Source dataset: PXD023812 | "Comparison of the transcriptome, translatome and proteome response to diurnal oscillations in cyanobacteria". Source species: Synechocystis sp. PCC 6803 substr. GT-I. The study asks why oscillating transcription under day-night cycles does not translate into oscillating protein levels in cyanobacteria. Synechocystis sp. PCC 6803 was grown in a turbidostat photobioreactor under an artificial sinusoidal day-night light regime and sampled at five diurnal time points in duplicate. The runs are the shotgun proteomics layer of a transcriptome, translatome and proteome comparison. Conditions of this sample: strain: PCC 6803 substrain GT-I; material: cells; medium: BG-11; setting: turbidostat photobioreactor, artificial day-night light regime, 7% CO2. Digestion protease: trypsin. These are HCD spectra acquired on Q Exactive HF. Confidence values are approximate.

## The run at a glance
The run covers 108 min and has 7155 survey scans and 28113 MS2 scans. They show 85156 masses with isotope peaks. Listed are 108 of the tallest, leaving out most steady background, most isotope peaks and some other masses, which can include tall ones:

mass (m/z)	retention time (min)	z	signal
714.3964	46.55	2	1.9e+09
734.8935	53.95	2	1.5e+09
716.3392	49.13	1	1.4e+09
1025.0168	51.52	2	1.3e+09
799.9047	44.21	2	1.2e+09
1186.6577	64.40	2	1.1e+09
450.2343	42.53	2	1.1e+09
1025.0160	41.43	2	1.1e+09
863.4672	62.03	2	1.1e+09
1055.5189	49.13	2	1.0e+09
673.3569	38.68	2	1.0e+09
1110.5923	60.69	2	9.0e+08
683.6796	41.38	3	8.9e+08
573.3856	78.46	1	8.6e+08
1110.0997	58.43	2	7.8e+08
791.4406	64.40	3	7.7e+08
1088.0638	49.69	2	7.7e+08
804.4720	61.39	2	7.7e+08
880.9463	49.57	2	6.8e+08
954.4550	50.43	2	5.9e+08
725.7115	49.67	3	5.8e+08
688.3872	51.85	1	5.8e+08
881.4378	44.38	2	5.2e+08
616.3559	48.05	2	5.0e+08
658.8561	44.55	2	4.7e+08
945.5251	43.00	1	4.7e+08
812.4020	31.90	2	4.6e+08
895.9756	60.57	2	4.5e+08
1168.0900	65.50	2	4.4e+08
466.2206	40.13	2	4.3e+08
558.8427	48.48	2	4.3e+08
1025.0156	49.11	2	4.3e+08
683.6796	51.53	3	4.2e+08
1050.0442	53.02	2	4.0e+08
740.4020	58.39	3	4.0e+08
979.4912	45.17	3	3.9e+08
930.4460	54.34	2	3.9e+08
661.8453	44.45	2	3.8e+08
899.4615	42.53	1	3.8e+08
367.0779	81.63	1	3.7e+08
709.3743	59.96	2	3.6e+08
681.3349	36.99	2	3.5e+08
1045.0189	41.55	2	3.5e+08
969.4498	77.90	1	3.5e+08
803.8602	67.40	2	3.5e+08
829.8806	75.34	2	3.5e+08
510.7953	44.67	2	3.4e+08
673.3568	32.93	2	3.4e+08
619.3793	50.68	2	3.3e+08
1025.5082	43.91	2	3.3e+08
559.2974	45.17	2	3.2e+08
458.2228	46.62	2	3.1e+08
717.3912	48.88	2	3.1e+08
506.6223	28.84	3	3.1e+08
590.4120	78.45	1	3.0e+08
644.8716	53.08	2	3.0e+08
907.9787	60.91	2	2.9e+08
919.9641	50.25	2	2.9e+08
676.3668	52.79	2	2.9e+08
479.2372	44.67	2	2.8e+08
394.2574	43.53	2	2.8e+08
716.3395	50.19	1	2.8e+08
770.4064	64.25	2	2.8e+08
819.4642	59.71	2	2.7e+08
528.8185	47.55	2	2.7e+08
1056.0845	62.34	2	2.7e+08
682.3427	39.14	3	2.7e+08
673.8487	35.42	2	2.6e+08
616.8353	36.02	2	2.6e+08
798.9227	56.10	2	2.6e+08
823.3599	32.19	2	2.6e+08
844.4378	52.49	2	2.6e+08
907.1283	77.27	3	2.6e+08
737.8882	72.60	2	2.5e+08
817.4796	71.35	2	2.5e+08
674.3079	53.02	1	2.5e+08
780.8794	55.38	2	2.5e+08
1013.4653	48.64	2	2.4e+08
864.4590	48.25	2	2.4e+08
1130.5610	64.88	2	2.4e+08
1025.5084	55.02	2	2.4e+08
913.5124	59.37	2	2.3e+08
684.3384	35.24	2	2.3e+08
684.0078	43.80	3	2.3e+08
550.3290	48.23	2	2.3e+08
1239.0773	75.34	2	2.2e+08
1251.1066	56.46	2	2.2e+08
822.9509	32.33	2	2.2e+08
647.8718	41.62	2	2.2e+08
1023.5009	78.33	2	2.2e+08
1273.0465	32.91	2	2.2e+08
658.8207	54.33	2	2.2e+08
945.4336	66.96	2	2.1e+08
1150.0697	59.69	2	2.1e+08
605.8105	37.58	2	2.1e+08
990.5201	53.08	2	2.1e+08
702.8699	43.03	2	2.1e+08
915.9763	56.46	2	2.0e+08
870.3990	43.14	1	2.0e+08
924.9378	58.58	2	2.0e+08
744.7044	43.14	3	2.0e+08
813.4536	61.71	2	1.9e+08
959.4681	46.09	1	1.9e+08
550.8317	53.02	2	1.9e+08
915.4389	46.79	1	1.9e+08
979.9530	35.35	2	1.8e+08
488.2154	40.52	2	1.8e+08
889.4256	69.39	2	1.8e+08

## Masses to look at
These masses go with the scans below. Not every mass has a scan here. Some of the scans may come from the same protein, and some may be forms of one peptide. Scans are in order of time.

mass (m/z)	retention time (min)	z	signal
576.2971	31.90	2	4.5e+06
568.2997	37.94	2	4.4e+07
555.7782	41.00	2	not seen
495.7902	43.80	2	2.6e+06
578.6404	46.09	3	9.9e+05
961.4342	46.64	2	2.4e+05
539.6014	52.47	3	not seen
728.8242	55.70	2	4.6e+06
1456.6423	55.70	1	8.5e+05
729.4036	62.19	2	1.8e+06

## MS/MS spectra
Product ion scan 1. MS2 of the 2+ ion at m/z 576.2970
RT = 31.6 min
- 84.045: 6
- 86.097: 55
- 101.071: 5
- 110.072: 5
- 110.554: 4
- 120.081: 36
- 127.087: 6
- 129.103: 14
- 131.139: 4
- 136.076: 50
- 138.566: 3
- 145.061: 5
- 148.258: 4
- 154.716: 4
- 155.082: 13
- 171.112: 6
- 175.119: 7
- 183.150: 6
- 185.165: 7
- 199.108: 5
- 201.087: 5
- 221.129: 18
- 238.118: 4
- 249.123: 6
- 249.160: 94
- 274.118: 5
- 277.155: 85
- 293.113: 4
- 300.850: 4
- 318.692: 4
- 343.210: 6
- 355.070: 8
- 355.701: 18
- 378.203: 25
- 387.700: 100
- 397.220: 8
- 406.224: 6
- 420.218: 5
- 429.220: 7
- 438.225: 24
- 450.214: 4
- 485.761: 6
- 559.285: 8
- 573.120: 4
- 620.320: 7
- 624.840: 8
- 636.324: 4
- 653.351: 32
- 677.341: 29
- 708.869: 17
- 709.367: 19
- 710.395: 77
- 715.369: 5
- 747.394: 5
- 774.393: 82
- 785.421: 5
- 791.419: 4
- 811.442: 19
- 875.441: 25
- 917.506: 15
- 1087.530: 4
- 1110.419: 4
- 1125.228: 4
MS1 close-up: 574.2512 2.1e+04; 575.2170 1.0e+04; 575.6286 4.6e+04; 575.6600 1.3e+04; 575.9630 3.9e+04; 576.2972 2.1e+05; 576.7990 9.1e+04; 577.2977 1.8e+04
Labelled peaks:
m/z 84.045: Imm-Q-NH3
m/z 86.097: Imm-L/I
m/z 101.071: Imm-Q
m/z 127.087: internal-PG-CO
m/z 136.076: Imm-Y
m/z 155.082: internal-PG
m/z 171.112: internal-GL
m/z 175.119: y1
m/z 199.108: internal-TP
m/z 249.160: a2
m/z 277.155: b2
m/z 355.701: y7-CH4SO 2+
m/z 378.203: b3
m/z 387.700: y7 2+
m/z 406.224: y8-CH4SO 2+
m/z 429.220: y8-H2O 2+
m/z 438.225: y8 2+
m/z 450.214: y3
m/z 485.761: y9-H2O 2+
m/z 620.320: y5
m/z 677.341: y6
m/z 710.395: y7-CH4SO
m/z 774.393: y7
m/z 811.442: y8-CH4SO
m/z 875.441: y8
Sequences that fit:
  YLTPGGLQM[Oxidation]R: 0.99

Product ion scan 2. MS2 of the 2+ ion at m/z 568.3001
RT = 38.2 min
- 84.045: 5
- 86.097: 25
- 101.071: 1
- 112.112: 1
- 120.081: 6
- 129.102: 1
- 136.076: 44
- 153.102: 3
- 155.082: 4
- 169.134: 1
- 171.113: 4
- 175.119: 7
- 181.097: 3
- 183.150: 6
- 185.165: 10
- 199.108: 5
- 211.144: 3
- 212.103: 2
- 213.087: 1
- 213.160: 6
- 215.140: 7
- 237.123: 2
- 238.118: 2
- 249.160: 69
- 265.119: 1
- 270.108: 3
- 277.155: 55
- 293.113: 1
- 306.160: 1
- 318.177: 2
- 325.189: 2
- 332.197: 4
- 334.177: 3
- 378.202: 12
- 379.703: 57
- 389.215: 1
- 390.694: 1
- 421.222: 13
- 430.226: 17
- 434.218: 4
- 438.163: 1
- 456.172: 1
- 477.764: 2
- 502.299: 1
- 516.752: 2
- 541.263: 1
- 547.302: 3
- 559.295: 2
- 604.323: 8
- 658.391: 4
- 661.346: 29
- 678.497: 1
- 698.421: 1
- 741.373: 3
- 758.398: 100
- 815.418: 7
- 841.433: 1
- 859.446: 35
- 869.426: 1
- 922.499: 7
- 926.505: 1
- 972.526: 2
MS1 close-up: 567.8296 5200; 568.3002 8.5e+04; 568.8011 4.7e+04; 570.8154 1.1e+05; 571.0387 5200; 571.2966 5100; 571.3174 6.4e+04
Relative to scan 1, the neutral mass is about 15.99 Da lighter. Recurring here: that scan's b2, b3 and y1. Shifted by that mass, divided by the ion's charge: that scan's y3 to 434.218, y5 to 604.323, y6 to 661.346, y7 to 758.398, y7 2+ to 379.703.
Labelled peaks:
m/z 84.045: Imm-Q-NH3
m/z 86.097: Imm-L/I
m/z 101.071: Imm-Q
m/z 136.076: Imm-Y
m/z 155.082: internal-PG
m/z 171.113: internal-GL
m/z 175.119: y1
m/z 181.097: internal-TP-H2O
m/z 199.108: internal-TP
m/z 212.103: internal-PGG
m/z 215.140: internal-LT
m/z 249.160: a2
m/z 277.155: b2
m/z 306.160: y2
m/z 325.189: internal-PGGL
m/z 378.202: b3
m/z 379.703: y7 2+
m/z 421.222: y8-H2O 2+
m/z 430.226: y8 2+
m/z 434.218: y3
m/z 477.764: y9-H2O 2+
m/z 547.302: y4
m/z 559.295: prec-H2O 2+
m/z 604.323: y5
m/z 661.346: y6
m/z 741.373: y7-NH3
m/z 758.398: y7
m/z 841.433: y8-H2O
m/z 859.446: y8
m/z 972.526: y9
Sequences that fit:
  YLTPGGLQMR: 0.99

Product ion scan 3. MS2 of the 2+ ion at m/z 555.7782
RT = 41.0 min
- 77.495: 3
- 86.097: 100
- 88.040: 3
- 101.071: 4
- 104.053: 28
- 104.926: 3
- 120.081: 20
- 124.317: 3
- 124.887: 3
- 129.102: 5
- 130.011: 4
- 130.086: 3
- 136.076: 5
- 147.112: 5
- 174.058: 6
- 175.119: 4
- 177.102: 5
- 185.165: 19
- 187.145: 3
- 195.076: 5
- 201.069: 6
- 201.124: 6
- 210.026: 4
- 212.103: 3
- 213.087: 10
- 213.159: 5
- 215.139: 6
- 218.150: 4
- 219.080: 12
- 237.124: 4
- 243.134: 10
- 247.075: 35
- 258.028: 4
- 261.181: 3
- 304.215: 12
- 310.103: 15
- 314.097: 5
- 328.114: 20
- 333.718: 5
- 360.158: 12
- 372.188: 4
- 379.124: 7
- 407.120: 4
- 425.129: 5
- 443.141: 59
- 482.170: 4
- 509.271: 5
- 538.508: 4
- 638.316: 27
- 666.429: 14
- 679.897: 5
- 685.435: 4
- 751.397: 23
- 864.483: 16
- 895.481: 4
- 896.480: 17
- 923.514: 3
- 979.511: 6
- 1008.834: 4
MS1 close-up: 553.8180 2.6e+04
Labelled peaks:
m/z 86.097: Imm-L/I
m/z 88.040: Imm-D
m/z 101.071: Imm-Q
m/z 104.053: Imm-M
m/z 129.102: y1-H2O
m/z 130.086: y1-NH3
m/z 136.076: Imm-Y
m/z 147.112: y1
m/z 201.124: y2-NH3
m/z 215.139: internal-LE-CO
m/z 218.150: y2
m/z 219.080: a2
m/z 243.134: internal-LE
m/z 247.075: b2
m/z 360.158: b3
m/z 509.271: y4
m/z 638.316: y5
m/z 751.397: y6
m/z 864.483: y7
m/z 979.511: y8
Sequences that fit:
  MDLLEYQAK: 0.99

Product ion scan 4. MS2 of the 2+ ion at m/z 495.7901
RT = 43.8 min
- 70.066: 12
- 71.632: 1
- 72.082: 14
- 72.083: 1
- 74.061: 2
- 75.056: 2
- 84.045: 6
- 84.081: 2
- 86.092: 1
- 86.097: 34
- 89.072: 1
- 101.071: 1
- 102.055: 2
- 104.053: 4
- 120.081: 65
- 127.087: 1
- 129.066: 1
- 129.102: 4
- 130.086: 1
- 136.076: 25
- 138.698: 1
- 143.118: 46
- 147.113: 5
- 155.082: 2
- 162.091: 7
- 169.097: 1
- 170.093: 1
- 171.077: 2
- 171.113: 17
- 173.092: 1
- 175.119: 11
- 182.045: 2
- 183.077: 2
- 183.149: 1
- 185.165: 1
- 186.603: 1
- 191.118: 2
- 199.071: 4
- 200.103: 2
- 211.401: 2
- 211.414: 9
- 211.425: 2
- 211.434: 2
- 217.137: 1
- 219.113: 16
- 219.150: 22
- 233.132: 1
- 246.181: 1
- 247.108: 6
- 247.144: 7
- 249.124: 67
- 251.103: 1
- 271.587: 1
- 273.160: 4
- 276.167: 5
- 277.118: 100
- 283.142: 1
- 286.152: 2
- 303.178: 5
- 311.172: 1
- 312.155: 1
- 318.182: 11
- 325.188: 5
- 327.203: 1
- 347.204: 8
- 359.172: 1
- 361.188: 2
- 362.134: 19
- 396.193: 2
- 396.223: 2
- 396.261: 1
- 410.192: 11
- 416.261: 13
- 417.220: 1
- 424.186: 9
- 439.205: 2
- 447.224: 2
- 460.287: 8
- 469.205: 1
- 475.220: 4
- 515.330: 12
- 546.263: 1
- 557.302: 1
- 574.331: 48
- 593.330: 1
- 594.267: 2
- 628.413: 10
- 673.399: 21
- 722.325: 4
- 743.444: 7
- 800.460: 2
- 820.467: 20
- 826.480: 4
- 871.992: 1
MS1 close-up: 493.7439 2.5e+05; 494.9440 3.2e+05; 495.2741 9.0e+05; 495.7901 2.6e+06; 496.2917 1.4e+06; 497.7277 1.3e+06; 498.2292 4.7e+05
Labelled peaks:
m/z 72.082: Imm-V
m/z 74.061: Imm-T
m/z 86.097: Imm-L/I
m/z 120.081: Imm-F
m/z 143.118: a2
m/z 171.113: b2
m/z 175.119: y1
m/z 276.167: y2
m/z 318.182: b3
m/z 327.203: internal-VNL
m/z 347.204: y3
m/z 361.188: internal-FVN
m/z 460.287: y4
m/z 557.302: y5-NH3
m/z 574.331: y5
m/z 673.399: y6
m/z 820.467: y7
Sequences that fit:
  GIFVNLATR: 0.99

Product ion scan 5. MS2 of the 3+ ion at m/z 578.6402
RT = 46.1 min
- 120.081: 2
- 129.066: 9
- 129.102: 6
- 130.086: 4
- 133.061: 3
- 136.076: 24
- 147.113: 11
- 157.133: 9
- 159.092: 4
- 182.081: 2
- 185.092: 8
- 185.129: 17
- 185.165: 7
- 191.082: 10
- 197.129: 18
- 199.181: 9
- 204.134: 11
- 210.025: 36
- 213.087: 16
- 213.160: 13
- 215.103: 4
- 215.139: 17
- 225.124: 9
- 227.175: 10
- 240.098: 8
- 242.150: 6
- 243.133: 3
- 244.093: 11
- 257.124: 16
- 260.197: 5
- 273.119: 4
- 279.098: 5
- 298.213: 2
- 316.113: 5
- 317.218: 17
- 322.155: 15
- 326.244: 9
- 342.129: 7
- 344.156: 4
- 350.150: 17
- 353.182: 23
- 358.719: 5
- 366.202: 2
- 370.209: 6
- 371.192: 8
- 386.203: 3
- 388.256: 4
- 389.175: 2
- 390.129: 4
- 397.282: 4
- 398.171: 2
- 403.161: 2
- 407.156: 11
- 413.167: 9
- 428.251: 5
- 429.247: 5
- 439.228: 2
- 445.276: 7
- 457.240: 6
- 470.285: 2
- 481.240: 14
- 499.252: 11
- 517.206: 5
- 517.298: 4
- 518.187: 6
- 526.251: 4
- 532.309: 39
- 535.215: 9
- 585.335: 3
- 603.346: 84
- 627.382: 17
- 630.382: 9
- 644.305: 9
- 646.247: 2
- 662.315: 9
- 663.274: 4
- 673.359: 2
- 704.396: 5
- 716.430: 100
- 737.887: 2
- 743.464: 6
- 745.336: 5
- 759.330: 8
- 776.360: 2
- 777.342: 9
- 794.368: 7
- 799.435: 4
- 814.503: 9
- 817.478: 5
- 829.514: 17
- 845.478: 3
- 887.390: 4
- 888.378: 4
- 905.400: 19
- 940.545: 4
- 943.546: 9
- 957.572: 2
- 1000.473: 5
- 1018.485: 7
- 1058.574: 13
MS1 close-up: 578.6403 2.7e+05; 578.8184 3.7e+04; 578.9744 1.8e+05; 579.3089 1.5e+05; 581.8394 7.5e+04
Labelled peaks:
m/z 129.102: y1-H2O
m/z 130.086: y1-NH3
m/z 136.076: Imm-Y
m/z 147.113: y1
m/z 157.133: internal-LA-CO
m/z 185.129: internal-LA
m/z 199.181: internal-IL-CO
m/z 215.139: a2
m/z 225.124: b2-H2O
m/z 227.175: internal-IL
m/z 242.150: internal-IQ
m/z 243.133: b2
m/z 244.093: internal-N[Deamidated]Q
m/z 257.124: internal-QQ
m/z 260.197: y2
m/z 273.119: internal-SQG
m/z 279.098: internal-YN[Deamidated]
m/z 298.213: internal-ILA
m/z 317.218: y3
m/z 344.156: internal-ASQG
m/z 353.182: b3-H2O
m/z 358.719: y7 2+
m/z 370.209: internal-IQQ
m/z 371.192: b3
m/z 386.203: internal-SQGL
m/z 407.156: internal-QYN[Deamidated]
m/z 428.251: y4-NH3
m/z 445.276: y4
m/z 470.285: y9-H2O 2+
m/z 481.240: b4-H2O
m/z 499.252: b4
m/z 532.309: y5
m/z 535.215: internal-QQYN[Deamidated]
m/z 585.335: y6-H2O
m/z 603.346: y6
m/z 644.305: b5-H2O
m/z 662.315: b5
m/z 673.359: y12-H2O 2+
m/z 716.430: y7
m/z 737.887: y13-NH3 2+
m/z 759.330: b6-H2O
m/z 777.342: b6
m/z 829.514: y8
m/z 887.390: b7-H2O
m/z 888.378: b7-NH3
m/z 905.400: b7
m/z 940.545: y9-NH3
m/z 957.572: y9
m/z 1000.473: b8-H2O
m/z 1018.485: b8
Sequences that fit:
  EIQQYN[Deamidated]QILASQGLK: 0.99

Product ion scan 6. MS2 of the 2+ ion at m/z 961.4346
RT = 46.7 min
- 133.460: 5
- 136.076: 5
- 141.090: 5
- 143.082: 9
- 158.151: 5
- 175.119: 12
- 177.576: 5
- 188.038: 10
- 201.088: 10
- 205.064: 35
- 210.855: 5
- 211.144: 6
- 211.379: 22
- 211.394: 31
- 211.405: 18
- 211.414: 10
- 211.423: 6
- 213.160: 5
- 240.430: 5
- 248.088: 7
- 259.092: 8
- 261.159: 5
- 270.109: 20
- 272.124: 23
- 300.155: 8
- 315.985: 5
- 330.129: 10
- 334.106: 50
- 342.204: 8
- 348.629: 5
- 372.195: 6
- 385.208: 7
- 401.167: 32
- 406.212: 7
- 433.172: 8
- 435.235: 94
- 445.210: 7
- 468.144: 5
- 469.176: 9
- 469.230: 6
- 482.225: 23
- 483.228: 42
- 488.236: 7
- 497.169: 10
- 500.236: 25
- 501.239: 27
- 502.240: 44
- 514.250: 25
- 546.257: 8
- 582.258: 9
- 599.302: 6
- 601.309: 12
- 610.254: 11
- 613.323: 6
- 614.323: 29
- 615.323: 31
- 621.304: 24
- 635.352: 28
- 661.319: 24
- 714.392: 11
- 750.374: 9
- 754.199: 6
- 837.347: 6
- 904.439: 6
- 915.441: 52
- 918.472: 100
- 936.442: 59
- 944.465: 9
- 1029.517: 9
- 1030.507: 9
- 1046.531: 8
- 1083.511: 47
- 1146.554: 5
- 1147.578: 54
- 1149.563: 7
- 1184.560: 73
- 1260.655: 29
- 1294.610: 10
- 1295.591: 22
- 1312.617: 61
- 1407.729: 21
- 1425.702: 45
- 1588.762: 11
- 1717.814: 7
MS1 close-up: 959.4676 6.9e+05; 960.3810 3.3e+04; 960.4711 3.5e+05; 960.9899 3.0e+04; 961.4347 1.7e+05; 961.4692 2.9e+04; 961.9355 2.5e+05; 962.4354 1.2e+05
Labelled peaks:
m/z 136.076: Imm-Y
m/z 175.119: y1
m/z 205.064: b2
m/z 270.109: b3-CH4SO
m/z 334.106: b3
m/z 433.172: b4-CH4SO
m/z 435.235: y3
m/z 469.176: a4
m/z 497.169: b4
m/z 546.257: b5-CH4SO
m/z 582.258: a5
m/z 610.254: b5
m/z 635.352: y5
m/z 750.374: y6
m/z 936.442: y8
m/z 1083.511: y9
m/z 1184.560: y10
m/z 1294.610: y11-H2O
m/z 1295.591: y11-NH3
m/z 1312.617: y11
m/z 1425.702: y12
m/z 1588.762: y13
m/z 1717.814: y14
Sequences that fit:
  GM[Oxidation]EYLQTFGEDTVPYR: 0.99

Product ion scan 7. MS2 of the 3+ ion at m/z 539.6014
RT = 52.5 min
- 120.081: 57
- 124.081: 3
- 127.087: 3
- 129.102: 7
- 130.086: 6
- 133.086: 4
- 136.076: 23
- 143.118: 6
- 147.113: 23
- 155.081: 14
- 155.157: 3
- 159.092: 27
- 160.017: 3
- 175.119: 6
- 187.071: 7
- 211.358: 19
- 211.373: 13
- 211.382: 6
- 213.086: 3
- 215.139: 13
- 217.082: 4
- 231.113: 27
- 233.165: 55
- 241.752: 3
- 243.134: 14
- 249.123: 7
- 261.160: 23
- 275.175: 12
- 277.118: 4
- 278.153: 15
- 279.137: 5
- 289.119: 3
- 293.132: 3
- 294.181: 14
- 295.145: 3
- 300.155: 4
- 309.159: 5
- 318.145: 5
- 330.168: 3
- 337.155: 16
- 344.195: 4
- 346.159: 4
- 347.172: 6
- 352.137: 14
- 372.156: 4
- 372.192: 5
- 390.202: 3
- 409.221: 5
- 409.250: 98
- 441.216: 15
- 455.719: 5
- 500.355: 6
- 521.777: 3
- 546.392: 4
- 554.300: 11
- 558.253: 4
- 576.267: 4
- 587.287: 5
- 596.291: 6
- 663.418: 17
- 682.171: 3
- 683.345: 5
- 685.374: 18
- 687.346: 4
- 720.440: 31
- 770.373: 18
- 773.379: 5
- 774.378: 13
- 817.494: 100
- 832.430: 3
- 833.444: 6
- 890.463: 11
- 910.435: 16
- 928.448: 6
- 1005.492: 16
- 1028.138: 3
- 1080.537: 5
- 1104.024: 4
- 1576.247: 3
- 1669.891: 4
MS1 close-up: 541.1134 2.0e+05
Labelled peaks:
m/z 120.081: Imm-F
m/z 129.102: y1-H2O
m/z 130.086: y1-NH3
m/z 136.076: Imm-Y
m/z 147.113: y1
m/z 249.123: a2
m/z 277.118: b2
m/z 278.153: y2
m/z 300.155: internal-IEG
m/z 330.168: internal-SEL
m/z 372.192: b3-H2O
m/z 390.202: b3
m/z 441.216: y3
m/z 455.719: y8-H2O 2+
m/z 554.300: y4
m/z 558.253: b5-H2O
m/z 576.267: b5
m/z 683.345: y5
m/z 770.373: y6
m/z 910.435: y8-H2O
m/z 928.448: y8
m/z 1080.537: y10-H2O
Sequences that fit:
  EFIEGLGTSELYMK: 0.99

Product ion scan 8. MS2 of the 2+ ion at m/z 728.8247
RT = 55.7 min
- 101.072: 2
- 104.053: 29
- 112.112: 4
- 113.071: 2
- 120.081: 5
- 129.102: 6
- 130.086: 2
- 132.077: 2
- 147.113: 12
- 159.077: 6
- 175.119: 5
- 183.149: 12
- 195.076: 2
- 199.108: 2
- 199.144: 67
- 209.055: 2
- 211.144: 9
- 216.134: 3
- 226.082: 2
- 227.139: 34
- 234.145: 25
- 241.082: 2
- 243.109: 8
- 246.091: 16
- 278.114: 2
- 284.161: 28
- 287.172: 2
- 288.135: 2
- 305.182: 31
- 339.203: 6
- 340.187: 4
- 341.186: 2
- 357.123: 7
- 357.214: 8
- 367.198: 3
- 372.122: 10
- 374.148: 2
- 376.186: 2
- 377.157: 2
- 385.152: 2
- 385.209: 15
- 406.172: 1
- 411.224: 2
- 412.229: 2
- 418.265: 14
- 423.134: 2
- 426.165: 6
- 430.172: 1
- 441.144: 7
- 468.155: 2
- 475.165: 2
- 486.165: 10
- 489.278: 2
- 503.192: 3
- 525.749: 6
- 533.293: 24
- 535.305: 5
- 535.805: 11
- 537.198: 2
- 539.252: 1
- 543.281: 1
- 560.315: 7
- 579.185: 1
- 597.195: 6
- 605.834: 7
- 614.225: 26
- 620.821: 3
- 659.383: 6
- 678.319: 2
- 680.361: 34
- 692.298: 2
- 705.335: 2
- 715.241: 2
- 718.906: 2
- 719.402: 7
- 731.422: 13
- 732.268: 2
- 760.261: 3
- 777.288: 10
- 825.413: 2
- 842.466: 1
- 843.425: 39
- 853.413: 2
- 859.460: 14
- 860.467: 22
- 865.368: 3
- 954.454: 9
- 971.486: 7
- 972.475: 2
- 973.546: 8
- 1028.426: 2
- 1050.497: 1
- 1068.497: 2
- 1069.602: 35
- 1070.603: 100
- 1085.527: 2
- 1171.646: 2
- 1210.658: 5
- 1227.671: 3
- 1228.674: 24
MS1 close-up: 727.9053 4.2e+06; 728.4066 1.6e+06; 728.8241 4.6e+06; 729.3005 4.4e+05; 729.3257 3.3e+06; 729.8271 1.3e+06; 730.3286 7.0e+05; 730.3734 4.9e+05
Labelled peaks:
m/z 101.072: Imm-Q
m/z 104.053: Imm-M
m/z 120.081: Imm-F
m/z 129.102: y1-H2O
m/z 130.086: y1-NH3
m/z 147.113: y1
m/z 216.134: y2-H2O
m/z 234.145: y2
m/z 241.082: b2
m/z 287.172: y3-H2O
m/z 305.182: y3
m/z 372.122: b3
m/z 374.148: internal-MNQ
m/z 376.186: internal-FDI
m/z 406.172: internal-NQY
m/z 418.265: y4
m/z 426.165: internal-YFD
m/z 468.155: b4-H2O
m/z 486.165: b4
m/z 503.192: internal-EMNQ
m/z 533.293: y5
m/z 539.252: internal-YFDI
m/z 597.195: b5-NH3
m/z 614.225: b5
m/z 680.361: y6
m/z 760.261: b6-NH3
m/z 777.288: b6
m/z 825.413: y7-H2O
m/z 843.425: y7
m/z 954.454: y8-NH3
m/z 971.486: y8
m/z 1068.497: y9-NH3
m/z 1085.527: y9
Sequences that fit:
  [Gln->pyro-Glu]-QEMNQYFDIASK: 0.99

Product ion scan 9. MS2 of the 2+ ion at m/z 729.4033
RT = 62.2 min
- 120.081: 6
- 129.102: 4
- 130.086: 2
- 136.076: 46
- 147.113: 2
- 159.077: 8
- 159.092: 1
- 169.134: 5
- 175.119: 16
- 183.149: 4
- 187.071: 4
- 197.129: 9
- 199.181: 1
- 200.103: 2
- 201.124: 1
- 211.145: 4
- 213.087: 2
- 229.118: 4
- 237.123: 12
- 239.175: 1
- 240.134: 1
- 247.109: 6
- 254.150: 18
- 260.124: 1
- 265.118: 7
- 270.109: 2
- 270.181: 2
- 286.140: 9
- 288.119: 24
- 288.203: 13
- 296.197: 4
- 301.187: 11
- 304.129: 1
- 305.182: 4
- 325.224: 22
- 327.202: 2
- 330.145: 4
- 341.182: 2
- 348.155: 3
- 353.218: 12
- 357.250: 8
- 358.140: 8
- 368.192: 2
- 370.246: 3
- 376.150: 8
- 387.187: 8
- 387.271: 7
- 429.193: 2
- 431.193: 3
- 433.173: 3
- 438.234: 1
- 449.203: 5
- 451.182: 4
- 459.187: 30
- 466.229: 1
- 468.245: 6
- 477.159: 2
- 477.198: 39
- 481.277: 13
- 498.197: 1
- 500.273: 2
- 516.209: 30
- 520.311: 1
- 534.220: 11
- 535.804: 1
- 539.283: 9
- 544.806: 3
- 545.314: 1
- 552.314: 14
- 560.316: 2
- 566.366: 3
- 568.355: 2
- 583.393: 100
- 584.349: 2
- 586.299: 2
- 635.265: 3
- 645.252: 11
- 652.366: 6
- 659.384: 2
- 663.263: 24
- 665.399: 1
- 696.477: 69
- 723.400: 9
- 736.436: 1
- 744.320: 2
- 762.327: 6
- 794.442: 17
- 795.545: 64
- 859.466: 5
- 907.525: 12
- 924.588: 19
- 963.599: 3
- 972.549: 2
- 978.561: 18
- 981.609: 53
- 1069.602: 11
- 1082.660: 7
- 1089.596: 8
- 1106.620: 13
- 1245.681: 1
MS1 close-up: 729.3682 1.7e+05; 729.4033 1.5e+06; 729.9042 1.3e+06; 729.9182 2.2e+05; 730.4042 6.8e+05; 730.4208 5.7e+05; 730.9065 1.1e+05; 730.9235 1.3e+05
Labelled peaks:
m/z 136.076: Imm-Y
m/z 159.077: internal-TG
m/z 169.134: internal-PV-CO
m/z 175.119: y1
m/z 183.149: internal-LP-CO
m/z 187.071: internal-GE
m/z 197.129: internal-PV
m/z 201.124: internal-EV-CO
m/z 211.145: internal-LP
m/z 213.087: b2
m/z 229.118: internal-EV
m/z 237.123: internal-TY-CO
m/z 247.109: internal-TY-H2O
m/z 265.118: internal-TY
m/z 270.109: internal-TGE-H2O
m/z 286.140: internal-GEV
m/z 288.119: internal-TGE
m/z 288.203: y2
m/z 296.197: internal-PVV
m/z 348.155: a3
m/z 358.140: b3-H2O
m/z 370.246: y3-NH3
m/z 376.150: b3
m/z 387.187: internal-TGEV
m/z 387.271: y3
m/z 449.203: a4
m/z 451.182: internal-YTGE
m/z 459.187: b4-H2O
m/z 477.198: b4
m/z 516.209: b5-H2O
m/z 534.220: b5
m/z 566.366: y5-NH3
m/z 583.393: y5
m/z 635.265: a6
m/z 645.252: b6-H2O
m/z 663.263: b6
m/z 696.477: y6
m/z 744.320: b7-H2O
m/z 762.327: b7
m/z 795.545: y7
m/z 924.588: y8
m/z 963.599: y9-H2O
m/z 981.609: y9
m/z 1082.660: y10
Sequences that fit:
  [Gln->pyro-Glu]-QTYTGEVLPVVIR: 0.99

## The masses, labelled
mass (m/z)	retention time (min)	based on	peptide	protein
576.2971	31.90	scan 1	YLTPGGLQM[Oxidation]R	apcE
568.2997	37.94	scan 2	YLTPGGLQMR	apcE
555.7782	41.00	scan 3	MDLLEYQAK	sucC
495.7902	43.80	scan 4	GIFVNLATR	sucC
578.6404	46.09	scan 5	EIQQYN[Deamidated]QILASQGLK	apcE
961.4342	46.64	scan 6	GM[Oxidation]EYLQTFGEDTVPYR	apcE
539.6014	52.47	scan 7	EFIEGLGTSELYMK	apcE
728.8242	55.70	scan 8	[Gln->pyro-Glu]-QEMNQYFDIASK	apcE
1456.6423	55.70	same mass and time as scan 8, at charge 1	[Gln->pyro-Glu]-QEMNQYFDIASK	apcE
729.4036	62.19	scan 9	[Gln->pyro-Glu]-QTYTGEVLPVVIR	sucC

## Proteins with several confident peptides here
- Scans 1, 2, 5, 6, 7 and 8: 5 peptides of Phycobiliprotein ApcE (apcE, Q55544). These scans cover residues 618-629, 659-668, 776-789, 818-832 and 841-856 of its 896 residues.
- Scans 3, 4 and 9: 3 peptides of Succinate--CoA ligase (sucC, P72927). These scans cover residues 1-9, 292-300 and 345-357 of its 401 residues.